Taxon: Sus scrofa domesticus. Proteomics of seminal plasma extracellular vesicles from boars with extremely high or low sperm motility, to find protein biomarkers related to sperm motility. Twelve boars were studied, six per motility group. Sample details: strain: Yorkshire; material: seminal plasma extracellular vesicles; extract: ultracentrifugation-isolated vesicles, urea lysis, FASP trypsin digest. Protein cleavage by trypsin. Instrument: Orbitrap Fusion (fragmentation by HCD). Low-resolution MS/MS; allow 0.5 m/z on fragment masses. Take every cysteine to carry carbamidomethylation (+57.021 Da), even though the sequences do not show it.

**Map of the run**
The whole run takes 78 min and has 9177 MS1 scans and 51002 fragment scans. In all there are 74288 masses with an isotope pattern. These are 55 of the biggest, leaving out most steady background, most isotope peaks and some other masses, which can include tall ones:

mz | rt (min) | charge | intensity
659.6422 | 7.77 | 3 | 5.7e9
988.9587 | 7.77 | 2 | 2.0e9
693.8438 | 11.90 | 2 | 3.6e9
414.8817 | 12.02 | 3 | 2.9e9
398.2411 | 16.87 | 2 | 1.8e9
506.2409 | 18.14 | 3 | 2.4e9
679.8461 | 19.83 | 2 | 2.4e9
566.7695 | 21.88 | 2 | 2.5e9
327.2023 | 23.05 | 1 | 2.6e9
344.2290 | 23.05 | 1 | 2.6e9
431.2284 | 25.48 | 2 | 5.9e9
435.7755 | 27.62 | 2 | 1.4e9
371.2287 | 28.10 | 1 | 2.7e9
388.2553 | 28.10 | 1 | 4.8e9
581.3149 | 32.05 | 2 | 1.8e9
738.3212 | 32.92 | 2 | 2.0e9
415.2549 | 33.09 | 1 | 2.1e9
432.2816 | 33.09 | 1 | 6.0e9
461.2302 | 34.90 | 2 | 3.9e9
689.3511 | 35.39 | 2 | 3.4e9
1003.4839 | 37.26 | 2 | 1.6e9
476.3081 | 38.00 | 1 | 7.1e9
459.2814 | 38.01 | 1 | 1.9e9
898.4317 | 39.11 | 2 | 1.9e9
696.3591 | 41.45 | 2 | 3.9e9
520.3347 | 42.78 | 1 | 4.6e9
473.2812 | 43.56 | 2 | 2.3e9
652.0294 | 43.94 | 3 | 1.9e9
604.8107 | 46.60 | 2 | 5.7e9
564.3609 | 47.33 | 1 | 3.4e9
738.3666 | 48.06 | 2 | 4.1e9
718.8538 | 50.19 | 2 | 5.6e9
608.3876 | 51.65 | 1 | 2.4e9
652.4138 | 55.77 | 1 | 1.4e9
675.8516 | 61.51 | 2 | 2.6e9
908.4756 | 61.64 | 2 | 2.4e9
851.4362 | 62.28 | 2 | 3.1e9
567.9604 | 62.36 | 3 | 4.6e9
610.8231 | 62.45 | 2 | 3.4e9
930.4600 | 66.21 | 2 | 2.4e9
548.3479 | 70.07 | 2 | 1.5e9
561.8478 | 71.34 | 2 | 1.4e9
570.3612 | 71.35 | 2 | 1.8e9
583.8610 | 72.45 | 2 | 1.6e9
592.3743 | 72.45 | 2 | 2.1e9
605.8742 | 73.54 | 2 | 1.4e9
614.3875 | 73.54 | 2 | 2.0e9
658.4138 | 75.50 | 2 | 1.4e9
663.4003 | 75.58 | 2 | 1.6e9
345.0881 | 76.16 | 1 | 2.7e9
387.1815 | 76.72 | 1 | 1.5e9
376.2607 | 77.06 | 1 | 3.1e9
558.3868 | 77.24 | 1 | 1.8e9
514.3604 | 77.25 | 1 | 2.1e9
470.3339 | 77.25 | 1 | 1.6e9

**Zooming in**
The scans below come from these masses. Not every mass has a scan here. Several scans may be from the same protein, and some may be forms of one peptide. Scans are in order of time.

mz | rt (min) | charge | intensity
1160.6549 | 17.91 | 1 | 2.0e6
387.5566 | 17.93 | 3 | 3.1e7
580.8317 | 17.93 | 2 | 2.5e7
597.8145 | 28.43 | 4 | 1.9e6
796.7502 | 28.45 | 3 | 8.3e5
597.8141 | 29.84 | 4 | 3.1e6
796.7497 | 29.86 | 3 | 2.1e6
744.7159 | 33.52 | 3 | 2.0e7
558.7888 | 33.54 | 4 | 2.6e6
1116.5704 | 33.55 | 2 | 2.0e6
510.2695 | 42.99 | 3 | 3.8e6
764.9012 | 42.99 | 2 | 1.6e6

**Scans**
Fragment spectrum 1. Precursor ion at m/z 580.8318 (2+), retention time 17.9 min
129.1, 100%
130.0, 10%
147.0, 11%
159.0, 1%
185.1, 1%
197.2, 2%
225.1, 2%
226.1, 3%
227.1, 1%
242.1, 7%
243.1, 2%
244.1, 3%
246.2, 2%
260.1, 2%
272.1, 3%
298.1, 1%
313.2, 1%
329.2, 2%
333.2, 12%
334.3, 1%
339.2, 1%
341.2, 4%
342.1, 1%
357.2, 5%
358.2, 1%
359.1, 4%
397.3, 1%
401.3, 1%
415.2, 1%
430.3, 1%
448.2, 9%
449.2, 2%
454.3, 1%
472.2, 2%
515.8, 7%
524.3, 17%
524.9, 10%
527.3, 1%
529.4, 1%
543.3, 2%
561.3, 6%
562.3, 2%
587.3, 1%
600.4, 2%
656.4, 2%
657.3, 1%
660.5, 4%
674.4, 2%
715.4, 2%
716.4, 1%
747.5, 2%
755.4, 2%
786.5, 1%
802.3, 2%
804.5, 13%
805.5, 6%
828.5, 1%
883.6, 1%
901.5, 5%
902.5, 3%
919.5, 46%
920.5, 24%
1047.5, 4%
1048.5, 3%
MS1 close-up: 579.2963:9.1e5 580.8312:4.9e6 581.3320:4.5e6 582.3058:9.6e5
Fragment assignments:
y1	147.0
y2	246.2
y3	333.2
y4	448.2
y5	561.3
y6	660.5
y7	747.5
y8	804.5
y9	919.5
y10	1047.5
y10++	524.3
b2	242.1
b3	357.2
b6	600.4
y1-H2O	129.1
y5-H2O++	272.1
y9-H2O	901.5
b3 iso1	358.2
y4 iso1	449.2
y5 iso1	562.3
y8 iso1	805.5
y9 iso1	920.5
y10 iso1	1048.5
Hits:
  IKDGSVIDSVK, high, 99%
From: GIPC PDZ domain containing family member 2 (GIPC2, A0A4X1UTB4)

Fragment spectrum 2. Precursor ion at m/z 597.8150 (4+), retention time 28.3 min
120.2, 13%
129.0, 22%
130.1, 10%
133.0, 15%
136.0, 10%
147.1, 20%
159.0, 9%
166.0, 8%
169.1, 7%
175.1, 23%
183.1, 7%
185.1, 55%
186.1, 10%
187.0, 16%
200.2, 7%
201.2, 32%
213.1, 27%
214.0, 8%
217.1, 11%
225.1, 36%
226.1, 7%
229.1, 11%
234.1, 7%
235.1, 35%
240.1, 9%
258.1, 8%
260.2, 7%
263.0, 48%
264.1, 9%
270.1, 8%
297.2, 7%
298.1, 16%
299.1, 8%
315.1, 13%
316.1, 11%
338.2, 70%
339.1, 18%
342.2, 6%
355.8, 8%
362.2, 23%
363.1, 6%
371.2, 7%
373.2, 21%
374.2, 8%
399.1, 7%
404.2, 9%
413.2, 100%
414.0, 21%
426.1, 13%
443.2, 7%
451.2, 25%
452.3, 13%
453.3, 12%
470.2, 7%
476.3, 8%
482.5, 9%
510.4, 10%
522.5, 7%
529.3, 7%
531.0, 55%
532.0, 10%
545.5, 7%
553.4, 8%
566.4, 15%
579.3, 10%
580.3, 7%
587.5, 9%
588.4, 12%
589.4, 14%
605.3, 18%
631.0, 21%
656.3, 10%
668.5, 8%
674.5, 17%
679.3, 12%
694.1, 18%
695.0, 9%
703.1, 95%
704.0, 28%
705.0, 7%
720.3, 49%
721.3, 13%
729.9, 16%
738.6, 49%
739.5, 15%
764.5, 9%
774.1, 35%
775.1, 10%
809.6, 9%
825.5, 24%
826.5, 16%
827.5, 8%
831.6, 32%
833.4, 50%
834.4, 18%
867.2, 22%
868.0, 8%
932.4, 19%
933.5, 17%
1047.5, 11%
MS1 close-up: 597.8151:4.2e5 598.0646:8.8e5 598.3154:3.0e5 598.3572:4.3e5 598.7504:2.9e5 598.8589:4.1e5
Fragment assignments:
y1	175.1
y4	529.3
y8++	482.5
y9++	531.0
y11++	631.0
y12++	674.5
y13++	703.1
y14++	738.6
y15++	774.1
y16++	831.6
y17++	867.2
b2	213.1
b3	342.2
b4	399.1
b6	656.3
a2	185.1
a4	371.2
Hits:
  LVEGEQADAAGSSLPHPTVPTRR, high, 99%
From: GIPC PDZ domain containing family member 2 (GIPC2, A0A4X1UTB4)

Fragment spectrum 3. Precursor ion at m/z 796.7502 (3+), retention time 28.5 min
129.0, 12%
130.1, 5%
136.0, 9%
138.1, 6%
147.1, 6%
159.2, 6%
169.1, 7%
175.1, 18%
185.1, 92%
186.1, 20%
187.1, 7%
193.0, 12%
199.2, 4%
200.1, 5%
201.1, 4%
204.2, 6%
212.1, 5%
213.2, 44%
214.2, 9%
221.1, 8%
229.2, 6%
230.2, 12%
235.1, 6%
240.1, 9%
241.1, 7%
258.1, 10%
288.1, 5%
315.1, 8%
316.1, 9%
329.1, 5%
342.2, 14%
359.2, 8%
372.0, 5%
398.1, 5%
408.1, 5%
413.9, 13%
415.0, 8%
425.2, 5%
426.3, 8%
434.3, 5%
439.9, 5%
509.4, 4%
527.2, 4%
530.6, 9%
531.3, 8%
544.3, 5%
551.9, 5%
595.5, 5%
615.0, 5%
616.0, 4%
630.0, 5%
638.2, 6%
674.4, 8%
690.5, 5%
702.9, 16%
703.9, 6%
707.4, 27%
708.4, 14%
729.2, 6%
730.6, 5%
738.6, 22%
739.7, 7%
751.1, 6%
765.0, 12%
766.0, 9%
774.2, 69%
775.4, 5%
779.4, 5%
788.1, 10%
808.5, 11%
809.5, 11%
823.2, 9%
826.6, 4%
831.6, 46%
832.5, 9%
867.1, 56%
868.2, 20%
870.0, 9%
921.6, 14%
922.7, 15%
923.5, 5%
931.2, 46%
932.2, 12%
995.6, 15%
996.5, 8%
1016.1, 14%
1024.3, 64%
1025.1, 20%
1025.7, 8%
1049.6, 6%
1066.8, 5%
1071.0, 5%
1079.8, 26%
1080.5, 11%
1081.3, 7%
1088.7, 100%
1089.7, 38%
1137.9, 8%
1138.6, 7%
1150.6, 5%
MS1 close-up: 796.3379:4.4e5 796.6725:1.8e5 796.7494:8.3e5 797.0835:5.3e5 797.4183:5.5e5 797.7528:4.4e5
Same neutral mass as scan 2, at another charge and at about the same time. Recurring here: scan 2's b3, y1, y12++, y13++, y14++, y15++, y16++ and y17++.
Fragment assignments:
y1	175.1
y7	826.6
y7++	413.9
y12++	674.4
y13++	702.9
y14++	738.6
y15++	774.2
y16++	831.6
y17++	867.1
y18++	931.2
y19++	995.6
y20++	1024.3
y21++	1088.7
b2	213.2
b3	342.2
y7-H2O	808.5
y15-H2O++	765.0
y21-H2O++	1079.8
b19-H2O++	921.6
a2	185.1
Hits:
  LVEGEQADAAGSSLPHPTVPTRR, high, 99%
From: GIPC PDZ domain containing family member 2 (GIPC2, A0A4X1UTB4)

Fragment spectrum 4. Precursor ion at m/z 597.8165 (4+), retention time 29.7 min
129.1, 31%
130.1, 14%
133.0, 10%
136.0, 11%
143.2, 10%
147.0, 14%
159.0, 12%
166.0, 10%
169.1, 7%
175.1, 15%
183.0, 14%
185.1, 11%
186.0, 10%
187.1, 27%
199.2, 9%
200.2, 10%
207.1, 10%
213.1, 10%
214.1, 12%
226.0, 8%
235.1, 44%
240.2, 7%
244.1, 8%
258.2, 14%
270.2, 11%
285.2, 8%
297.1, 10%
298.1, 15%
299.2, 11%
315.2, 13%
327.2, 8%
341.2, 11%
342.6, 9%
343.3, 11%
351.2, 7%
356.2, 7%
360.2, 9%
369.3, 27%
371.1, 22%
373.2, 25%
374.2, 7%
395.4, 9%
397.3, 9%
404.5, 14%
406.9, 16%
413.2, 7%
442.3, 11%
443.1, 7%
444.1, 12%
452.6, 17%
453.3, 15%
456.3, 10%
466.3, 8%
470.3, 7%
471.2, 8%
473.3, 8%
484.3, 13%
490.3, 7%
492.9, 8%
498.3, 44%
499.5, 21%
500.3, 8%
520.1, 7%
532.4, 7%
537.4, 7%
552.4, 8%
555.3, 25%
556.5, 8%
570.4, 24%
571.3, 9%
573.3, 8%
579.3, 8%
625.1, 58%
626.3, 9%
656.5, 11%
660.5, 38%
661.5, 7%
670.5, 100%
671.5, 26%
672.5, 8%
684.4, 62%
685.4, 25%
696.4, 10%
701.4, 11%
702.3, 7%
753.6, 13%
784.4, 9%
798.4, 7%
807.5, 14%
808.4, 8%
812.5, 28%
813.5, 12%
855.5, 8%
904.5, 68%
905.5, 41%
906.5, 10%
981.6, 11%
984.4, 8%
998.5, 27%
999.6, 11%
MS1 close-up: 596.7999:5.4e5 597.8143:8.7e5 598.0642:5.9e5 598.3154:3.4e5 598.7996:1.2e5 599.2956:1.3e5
Fragment assignments:
y1	175.1
y3	373.2
y5	573.3
y6	670.5
y7	807.5
y8	904.5
y12++	625.1
y13++	660.5
y15++	753.6
b2	270.2
b3	369.3
b4	498.3
b5	555.3
b6	684.4
b7	812.5
b7++	406.9
b8++	442.3
b9	998.5
y2-H2O	258.2
y3-NH3	356.2
b3-H2O	351.2
b5-H2O	537.4
a1	129.1
a4	470.3
a7	784.4
a8	855.5
y3 iso1	374.2
b5 iso1	556.5
y6 iso1	671.5
b6 iso1	685.4
y7 iso1	808.4
b7 iso1	813.5
y8 iso1	905.5
Hits:
  RLVEGEQADAAGSSLPHPTVPTR, high, 99%
From: GIPC PDZ domain containing family member 2 (GIPC2, A0A4X1UTB4)

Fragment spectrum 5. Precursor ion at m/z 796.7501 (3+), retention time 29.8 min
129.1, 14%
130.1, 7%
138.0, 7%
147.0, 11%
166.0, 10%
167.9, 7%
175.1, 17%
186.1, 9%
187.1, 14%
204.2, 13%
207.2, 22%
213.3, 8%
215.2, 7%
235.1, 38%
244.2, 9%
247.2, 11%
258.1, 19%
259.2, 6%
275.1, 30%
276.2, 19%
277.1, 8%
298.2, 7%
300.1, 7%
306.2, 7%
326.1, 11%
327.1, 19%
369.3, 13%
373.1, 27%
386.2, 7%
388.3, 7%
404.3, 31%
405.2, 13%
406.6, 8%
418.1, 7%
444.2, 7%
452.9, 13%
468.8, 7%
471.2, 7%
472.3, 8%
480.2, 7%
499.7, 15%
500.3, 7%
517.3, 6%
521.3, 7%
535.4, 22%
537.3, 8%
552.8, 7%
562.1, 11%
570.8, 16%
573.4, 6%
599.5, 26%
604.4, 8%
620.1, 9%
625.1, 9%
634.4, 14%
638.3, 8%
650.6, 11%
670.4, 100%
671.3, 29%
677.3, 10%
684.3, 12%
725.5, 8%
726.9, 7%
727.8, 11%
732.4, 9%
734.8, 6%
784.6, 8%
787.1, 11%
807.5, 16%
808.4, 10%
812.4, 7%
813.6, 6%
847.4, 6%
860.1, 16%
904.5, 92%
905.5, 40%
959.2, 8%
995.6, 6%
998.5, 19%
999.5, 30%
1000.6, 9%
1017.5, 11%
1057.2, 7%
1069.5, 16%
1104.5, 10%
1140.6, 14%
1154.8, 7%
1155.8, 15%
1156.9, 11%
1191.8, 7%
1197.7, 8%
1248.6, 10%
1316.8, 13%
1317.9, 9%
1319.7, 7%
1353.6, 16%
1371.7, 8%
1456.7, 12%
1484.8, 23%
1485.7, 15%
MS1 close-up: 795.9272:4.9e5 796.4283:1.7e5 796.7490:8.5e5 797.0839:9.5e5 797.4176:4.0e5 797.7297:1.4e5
Same neutral mass as scan 4, at another charge and at about the same time. Recurring here: scan 4's b9, y1, y3, y5, y6, y7, y8 and y12++.
Fragment assignments:
y1	175.1
y2	276.2
y3	373.1
y3++	187.1
y4	472.3
y5	573.4
y6	670.4
y7	807.5
y7++	404.3
y8	904.5
y8++	452.9
y9	1017.5
y10++	552.8
y11	1191.8
y12	1248.6
y12++	625.1
y13	1319.7
b3	369.3
b6	684.3
b7	812.4
b9	998.5
b9++	499.7
b10	1069.5
b10++	535.4
b11	1140.6
b11++	570.8
b12	1197.7
b12++	599.5
b14	1371.7
b15	1484.8
b17++	860.1
b19++	959.2
b21++	1057.2
b5-H2O	537.3
a1	129.1
b20-H2O++ or y9-H2O	999.5
y6 iso1	671.3
y7 iso1	808.4
y8 iso1	905.5
b15 iso1	1485.7
Hits:
  RLVEGEQADAAGSSLPHPTVPTR, high, 99%
From: GIPC PDZ domain containing family member 2 (GIPC2, A0A4X1UTB4)

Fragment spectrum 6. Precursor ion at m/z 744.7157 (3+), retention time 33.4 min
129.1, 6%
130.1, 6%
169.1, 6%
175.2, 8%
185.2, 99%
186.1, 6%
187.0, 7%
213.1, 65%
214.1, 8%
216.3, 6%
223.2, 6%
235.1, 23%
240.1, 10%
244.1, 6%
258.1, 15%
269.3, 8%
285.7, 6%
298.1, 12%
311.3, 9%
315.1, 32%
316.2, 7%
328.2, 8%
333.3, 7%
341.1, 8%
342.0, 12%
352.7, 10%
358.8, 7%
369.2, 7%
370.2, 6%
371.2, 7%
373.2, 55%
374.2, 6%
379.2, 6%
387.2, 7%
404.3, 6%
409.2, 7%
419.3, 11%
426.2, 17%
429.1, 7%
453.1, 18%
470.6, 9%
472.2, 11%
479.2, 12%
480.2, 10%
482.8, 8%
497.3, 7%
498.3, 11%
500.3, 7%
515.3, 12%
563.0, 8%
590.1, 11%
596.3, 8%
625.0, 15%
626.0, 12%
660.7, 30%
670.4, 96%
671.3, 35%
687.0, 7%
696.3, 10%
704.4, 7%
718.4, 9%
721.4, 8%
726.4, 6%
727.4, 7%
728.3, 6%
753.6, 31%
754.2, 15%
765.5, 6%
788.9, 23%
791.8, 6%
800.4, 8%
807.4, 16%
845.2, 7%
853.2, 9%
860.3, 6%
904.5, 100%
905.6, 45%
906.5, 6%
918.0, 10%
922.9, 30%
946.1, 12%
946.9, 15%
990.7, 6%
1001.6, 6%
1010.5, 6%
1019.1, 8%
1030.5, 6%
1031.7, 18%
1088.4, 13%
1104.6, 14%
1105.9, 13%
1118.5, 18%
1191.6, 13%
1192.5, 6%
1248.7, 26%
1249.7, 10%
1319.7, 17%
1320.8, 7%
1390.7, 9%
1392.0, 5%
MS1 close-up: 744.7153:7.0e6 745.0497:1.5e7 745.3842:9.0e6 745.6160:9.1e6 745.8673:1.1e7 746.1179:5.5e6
Compared with scan 5, the neutral mass is about 156.10 Da lighter. Recurring here: that scan's y6, y7, y7++, y8, y11, y12, y12++ and y13. Shifted by that mass: that scan's b3 to 213.1 (b2 here).
Fragment assignments:
y1	175.2
y3	373.2
y4	472.2
y6	670.4
y7	807.4
y7++	404.3
y8	904.5
y10	1104.6
y11	1191.6
y11++	596.3
y12	1248.7
y12++	625.0
y13	1319.7
y13++	660.7
y14	1390.7
y14++	696.3
y15++	753.6
y16++	788.9
y17++	853.2
y19++	946.1
y20++	1010.5
b2	213.1
b3	342.0
b7	727.4
y2-H2O	258.1
b15-H2O++	704.4
a2	185.2
a4	371.2
y3 iso1	374.2
y6 iso1	671.3
y8 iso1	905.6
y11 iso1	1192.5
y12 iso1	1249.7
y13 iso1	1320.8
Hits:
  LVEGEQADAAGSSLPHPTVPTR, high, 99%
From: GIPC PDZ domain containing family member 2 (GIPC2, A0A4X1UTB4)

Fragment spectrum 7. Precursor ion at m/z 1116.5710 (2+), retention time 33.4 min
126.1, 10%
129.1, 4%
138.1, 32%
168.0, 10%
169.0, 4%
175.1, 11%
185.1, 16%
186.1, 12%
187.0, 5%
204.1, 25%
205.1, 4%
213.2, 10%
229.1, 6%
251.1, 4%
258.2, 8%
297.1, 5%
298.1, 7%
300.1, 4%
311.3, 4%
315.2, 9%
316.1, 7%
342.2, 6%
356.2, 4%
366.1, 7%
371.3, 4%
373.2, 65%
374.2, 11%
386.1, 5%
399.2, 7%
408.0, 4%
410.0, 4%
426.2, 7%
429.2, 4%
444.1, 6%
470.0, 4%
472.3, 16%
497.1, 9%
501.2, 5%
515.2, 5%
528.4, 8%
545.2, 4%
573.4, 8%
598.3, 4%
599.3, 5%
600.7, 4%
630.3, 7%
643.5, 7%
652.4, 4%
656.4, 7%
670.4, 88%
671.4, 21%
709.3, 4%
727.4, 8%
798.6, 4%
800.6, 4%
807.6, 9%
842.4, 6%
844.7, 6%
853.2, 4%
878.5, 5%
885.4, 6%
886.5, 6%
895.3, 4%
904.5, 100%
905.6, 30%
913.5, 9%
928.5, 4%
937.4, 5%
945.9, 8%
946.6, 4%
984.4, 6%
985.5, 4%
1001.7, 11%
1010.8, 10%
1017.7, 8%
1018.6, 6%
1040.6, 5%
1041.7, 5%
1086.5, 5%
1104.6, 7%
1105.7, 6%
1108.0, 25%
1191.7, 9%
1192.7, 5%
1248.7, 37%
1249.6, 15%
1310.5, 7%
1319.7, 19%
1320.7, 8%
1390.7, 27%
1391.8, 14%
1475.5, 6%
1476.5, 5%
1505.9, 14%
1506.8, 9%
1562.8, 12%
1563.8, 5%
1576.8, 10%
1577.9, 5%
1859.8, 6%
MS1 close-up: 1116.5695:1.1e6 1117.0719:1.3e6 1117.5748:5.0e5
The same neutral mass as scan 6, at another charge and at about the same time. The peaks in common include that scan's y8, y10, y11, y12, y13, y14, y19++ and y20++.
Fragment assignments:
y1	175.1
y3	373.2
y4	472.3
y5	573.4
y6	670.4
y7	807.6
y8	904.5
y9	1017.7
y10	1104.6
y11	1191.7
y12	1248.7
y13	1319.7
y14	1390.7
y15	1505.9
y16	1576.8
y19++	945.9
y20++	1010.8
b2	213.2
b3	342.2
b4	399.2
b5	528.4
b6	656.4
b7	727.4
b8	842.4
b9	913.5
b10	984.4
b16	1562.8
b19	1859.8
y2-H2O	258.2
y3-NH3	356.2
y6-H2O	652.4
y8-H2O	886.5
y20-H2O++	1001.7
b7-H2O	709.3
b9-H2O	895.3
a2	185.1
a4	371.3
a9	885.4
y3 iso1	374.2
y6 iso1	671.4
y8 iso1	905.6
b10 iso1	985.5
y9 iso1	1018.6
y10 iso1	1105.7
y11 iso1	1192.7
y12 iso1	1249.6
y13 iso1	1320.7
y14 iso1	1391.8
y15 iso1	1506.8
b16 iso1	1563.8
y16 iso1	1577.9
Hits:
  LVEGEQADAAGSSLPHPTVPTR, high, 99%
From: GIPC PDZ domain containing family member 2 (GIPC2, A0A4X1UTB4)

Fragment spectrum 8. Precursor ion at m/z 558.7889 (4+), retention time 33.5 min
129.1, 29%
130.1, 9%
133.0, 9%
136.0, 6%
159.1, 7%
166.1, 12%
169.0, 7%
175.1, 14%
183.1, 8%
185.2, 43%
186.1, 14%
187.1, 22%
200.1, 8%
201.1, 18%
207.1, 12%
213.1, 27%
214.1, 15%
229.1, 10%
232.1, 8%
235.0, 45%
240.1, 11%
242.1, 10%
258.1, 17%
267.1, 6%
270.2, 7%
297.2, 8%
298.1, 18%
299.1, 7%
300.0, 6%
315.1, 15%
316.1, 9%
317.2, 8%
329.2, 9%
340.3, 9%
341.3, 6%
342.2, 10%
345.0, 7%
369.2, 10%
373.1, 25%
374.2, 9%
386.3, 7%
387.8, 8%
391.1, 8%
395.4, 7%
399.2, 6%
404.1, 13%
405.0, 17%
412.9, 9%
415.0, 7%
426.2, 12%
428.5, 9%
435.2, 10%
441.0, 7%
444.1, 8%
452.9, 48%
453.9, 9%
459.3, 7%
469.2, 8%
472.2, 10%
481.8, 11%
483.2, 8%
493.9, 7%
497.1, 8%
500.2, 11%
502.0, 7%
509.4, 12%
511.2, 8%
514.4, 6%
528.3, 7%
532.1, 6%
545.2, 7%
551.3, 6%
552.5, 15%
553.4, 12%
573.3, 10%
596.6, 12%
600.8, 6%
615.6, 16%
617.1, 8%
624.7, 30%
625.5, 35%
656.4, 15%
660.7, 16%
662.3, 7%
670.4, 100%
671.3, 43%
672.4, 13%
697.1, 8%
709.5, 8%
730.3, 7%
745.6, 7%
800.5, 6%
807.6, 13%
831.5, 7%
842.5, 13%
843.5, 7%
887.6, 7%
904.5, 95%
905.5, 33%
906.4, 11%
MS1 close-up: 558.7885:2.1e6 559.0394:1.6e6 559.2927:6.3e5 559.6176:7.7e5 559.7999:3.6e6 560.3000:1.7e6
Same neutral mass as scan 7, in a different charge state and at about the same time. Shared peaks include scan 7's b8, y1, y3, y4, y5, y6, y7 and y8.
Fragment assignments:
y1	175.1
y3	373.1
y4	472.2
y5	573.3
y6	670.4
y7	807.6
y8	904.5
y8++	452.9
y11++	596.6
y12++	624.7
y13++	660.7
b2	213.1
b3	342.2
b4	399.2
b5	528.3
b6	656.4
b8	842.5
a2	185.2
y3 iso1	374.2
y6 iso1	671.3
b8 iso1	843.5
y8 iso1	905.5
Hits:
  LVEGEQADAAGSSLPHPTVPTR, high, 99%
From: GIPC PDZ domain containing family member 2 (GIPC2, A0A4X1UTB4)

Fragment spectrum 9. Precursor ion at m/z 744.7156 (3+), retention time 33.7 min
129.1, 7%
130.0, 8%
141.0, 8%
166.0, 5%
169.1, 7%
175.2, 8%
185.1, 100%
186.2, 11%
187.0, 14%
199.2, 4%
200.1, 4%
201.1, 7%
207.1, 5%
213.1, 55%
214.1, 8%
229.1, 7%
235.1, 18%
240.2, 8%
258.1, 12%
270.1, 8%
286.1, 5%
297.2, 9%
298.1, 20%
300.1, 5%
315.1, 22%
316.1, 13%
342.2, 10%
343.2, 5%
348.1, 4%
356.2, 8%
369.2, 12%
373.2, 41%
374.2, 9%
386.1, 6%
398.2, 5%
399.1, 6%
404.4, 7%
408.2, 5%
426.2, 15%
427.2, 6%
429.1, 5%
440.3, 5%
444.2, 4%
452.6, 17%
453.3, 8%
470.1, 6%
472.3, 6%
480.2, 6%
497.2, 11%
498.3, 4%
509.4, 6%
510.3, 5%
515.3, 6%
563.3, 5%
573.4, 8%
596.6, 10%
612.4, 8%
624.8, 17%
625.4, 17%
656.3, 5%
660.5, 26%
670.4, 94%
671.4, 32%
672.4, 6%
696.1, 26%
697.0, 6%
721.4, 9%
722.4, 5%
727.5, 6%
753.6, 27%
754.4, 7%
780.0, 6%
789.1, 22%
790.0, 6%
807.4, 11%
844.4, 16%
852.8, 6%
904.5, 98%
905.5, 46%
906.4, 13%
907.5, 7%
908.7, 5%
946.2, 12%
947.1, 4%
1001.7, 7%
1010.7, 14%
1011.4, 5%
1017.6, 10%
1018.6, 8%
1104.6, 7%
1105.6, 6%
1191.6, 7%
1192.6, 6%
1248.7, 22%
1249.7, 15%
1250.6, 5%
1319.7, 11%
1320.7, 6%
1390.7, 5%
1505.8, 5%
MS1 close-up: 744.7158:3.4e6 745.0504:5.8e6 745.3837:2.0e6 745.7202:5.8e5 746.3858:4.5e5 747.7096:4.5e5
The same precursor as scan 6 and at about the same time. Shared peaks include scan 6's y13, y13++, y14, y14++, y15++, y16++, y19++ and y20++.
Fragment assignments:
y1	175.2
y3	373.2
y4	472.3
y5	573.4
y6	670.4
y7	807.4
y7++	404.4
y8	904.5
y9	1017.6
y9++	509.4
y10	1104.6
y11	1191.6
y11++	596.6
y12	1248.7
y12++	624.8
y13	1319.7
y13++	660.5
y14	1390.7
y14++	696.1
y15	1505.8
y15++	753.6
y16++	789.1
y18+++	612.4
y19++	946.2
y20++	1010.7
b2	213.1
b3	342.2
b4	399.1
b7	727.5
y2-H2O	258.1
y3-NH3	356.2
a2	185.1
y17-NH3++ or y17-H2O++	844.4
y3 iso1	374.2
y6 iso1	671.4
y8 iso1	905.5
y9 iso1	1018.6
y10 iso1	1105.6
y11 iso1	1192.6
y12 iso1	1249.7
y13 iso1	1320.7
Hits:
  LVEGEQADAAGSSLPHPTVPTR, high, 99%
From: GIPC PDZ domain containing family member 2 (GIPC2, A0A4X1UTB4)

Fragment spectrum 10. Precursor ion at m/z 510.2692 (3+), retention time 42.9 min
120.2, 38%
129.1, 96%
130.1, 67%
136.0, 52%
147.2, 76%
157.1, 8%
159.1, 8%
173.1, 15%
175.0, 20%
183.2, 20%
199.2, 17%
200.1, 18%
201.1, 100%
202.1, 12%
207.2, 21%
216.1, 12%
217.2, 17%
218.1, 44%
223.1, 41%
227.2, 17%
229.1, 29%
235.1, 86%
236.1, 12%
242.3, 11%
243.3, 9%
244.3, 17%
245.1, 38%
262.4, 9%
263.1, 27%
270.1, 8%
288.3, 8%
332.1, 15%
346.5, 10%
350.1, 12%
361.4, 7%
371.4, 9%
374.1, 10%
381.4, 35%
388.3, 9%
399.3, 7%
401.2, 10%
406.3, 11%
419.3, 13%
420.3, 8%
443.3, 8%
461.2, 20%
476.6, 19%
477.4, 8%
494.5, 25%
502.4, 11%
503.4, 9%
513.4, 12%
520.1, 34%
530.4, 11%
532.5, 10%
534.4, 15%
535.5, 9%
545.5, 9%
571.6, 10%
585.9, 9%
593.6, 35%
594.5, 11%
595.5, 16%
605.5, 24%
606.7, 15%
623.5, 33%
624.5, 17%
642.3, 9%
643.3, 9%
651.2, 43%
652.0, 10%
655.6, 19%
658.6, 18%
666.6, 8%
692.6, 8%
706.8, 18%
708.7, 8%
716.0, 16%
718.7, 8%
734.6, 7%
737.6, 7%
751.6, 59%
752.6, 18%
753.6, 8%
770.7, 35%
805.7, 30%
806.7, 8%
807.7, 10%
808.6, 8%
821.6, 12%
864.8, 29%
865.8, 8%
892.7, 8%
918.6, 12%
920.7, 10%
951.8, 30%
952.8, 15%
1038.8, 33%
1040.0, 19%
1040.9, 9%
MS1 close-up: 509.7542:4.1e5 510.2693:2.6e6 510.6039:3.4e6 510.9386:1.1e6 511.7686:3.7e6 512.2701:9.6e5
Fragment assignments:
y1	147.2
y2	218.1
y3	381.4
y4	494.5
y5	623.5
y6	751.6
y7	864.8
y8	951.8
y8++	476.6
y9	1038.8
y9++	520.1
y10++	593.6
y11++	651.2
b2	229.1
y1-H2O	129.1
y5-H2O	605.5
y6-NH3	734.6
a2	201.1
imm F	120.2
imm Y	136.0
y5 iso1	624.5
y6 iso1	752.6
y7 iso1	865.8
y8 iso1	952.8
y9 iso1	1040.0
Hits:
  VEDFSSIKELYAK, high, 99%
From: GIPC PDZ domain containing family member 2 (GIPC2, A0A4X1UTB4)

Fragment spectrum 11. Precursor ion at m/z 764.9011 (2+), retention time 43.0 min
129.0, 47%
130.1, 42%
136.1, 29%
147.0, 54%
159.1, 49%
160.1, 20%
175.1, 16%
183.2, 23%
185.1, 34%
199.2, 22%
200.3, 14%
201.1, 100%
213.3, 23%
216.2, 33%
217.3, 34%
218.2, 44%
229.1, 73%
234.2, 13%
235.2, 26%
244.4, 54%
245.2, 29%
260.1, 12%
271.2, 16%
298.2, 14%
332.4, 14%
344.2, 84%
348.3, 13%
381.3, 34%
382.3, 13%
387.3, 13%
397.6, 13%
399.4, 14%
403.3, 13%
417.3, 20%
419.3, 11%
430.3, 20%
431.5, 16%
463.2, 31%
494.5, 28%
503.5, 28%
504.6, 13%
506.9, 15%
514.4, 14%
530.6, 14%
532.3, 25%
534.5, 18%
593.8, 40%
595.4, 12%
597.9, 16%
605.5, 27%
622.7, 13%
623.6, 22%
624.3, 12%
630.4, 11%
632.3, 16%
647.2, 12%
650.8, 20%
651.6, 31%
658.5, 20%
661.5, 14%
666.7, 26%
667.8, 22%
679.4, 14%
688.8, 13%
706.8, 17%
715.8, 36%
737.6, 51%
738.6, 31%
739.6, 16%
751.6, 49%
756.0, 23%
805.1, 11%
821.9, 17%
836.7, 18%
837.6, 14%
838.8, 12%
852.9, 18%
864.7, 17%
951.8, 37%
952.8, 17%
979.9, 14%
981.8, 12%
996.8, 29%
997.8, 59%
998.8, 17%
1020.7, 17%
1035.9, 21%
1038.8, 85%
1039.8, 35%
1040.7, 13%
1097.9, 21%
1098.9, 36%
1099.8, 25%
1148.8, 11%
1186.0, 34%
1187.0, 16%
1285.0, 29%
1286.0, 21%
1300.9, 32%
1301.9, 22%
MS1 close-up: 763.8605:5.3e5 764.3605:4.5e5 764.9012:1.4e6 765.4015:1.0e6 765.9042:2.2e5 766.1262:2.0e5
The same neutral mass as scan 10, at another charge and at about the same time. Recurring here: that scan's y3, y4, y5, y6, y7, y8, y9 and y10++.
Fragment assignments:
y1	147.0
y2	218.2
y3	381.3
y4	494.5
y5	623.6
y6	751.6
y7	864.7
y8	951.8
y9	1038.8
y10	1186.0
y10++	593.8
y11	1300.9
y12++	715.8
b2	229.1
b3	344.2
b10	1148.8
a2	201.1
precursor-H2O++	756.0
imm Y	136.1
y3 iso1	382.3
y8 iso1	952.8
y9 iso1	1039.8
y10 iso1	1187.0
y11 iso1	1301.9
Hits:
  VEDFSSIKELYAK, high, 99%
From: GIPC PDZ domain containing family member 2 (GIPC2, A0A4X1UTB4)

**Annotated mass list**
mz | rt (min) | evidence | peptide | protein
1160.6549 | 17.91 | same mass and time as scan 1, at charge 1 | IKDGSVIDSVK | GIPC2
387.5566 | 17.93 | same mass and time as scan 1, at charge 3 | IKDGSVIDSVK | GIPC2
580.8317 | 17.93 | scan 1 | IKDGSVIDSVK | GIPC2
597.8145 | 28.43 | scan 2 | LVEGEQADAAGSSLPHPTVPTRR | GIPC2
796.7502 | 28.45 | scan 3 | LVEGEQADAAGSSLPHPTVPTRR | GIPC2
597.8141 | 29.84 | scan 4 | RLVEGEQADAAGSSLPHPTVPTR | GIPC2
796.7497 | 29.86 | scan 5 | RLVEGEQADAAGSSLPHPTVPTR | GIPC2
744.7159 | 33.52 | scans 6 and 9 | LVEGEQADAAGSSLPHPTVPTR | GIPC2
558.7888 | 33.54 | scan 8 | LVEGEQADAAGSSLPHPTVPTR | GIPC2
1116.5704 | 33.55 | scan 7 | LVEGEQADAAGSSLPHPTVPTR | GIPC2
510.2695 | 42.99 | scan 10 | VEDFSSIKELYAK | GIPC2
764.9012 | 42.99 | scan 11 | VEDFSSIKELYAK | GIPC2

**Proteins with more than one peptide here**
- Scans 1, 2, 3, 4, 5, 6, 7, 8, 9, 10 and 11: 5 peptides of GIPC PDZ domain containing family member 2 (GIPC2, A0A4X1UTB4). These scans cover residues 18-41, 57-69 and 144-154 of its 314 residues.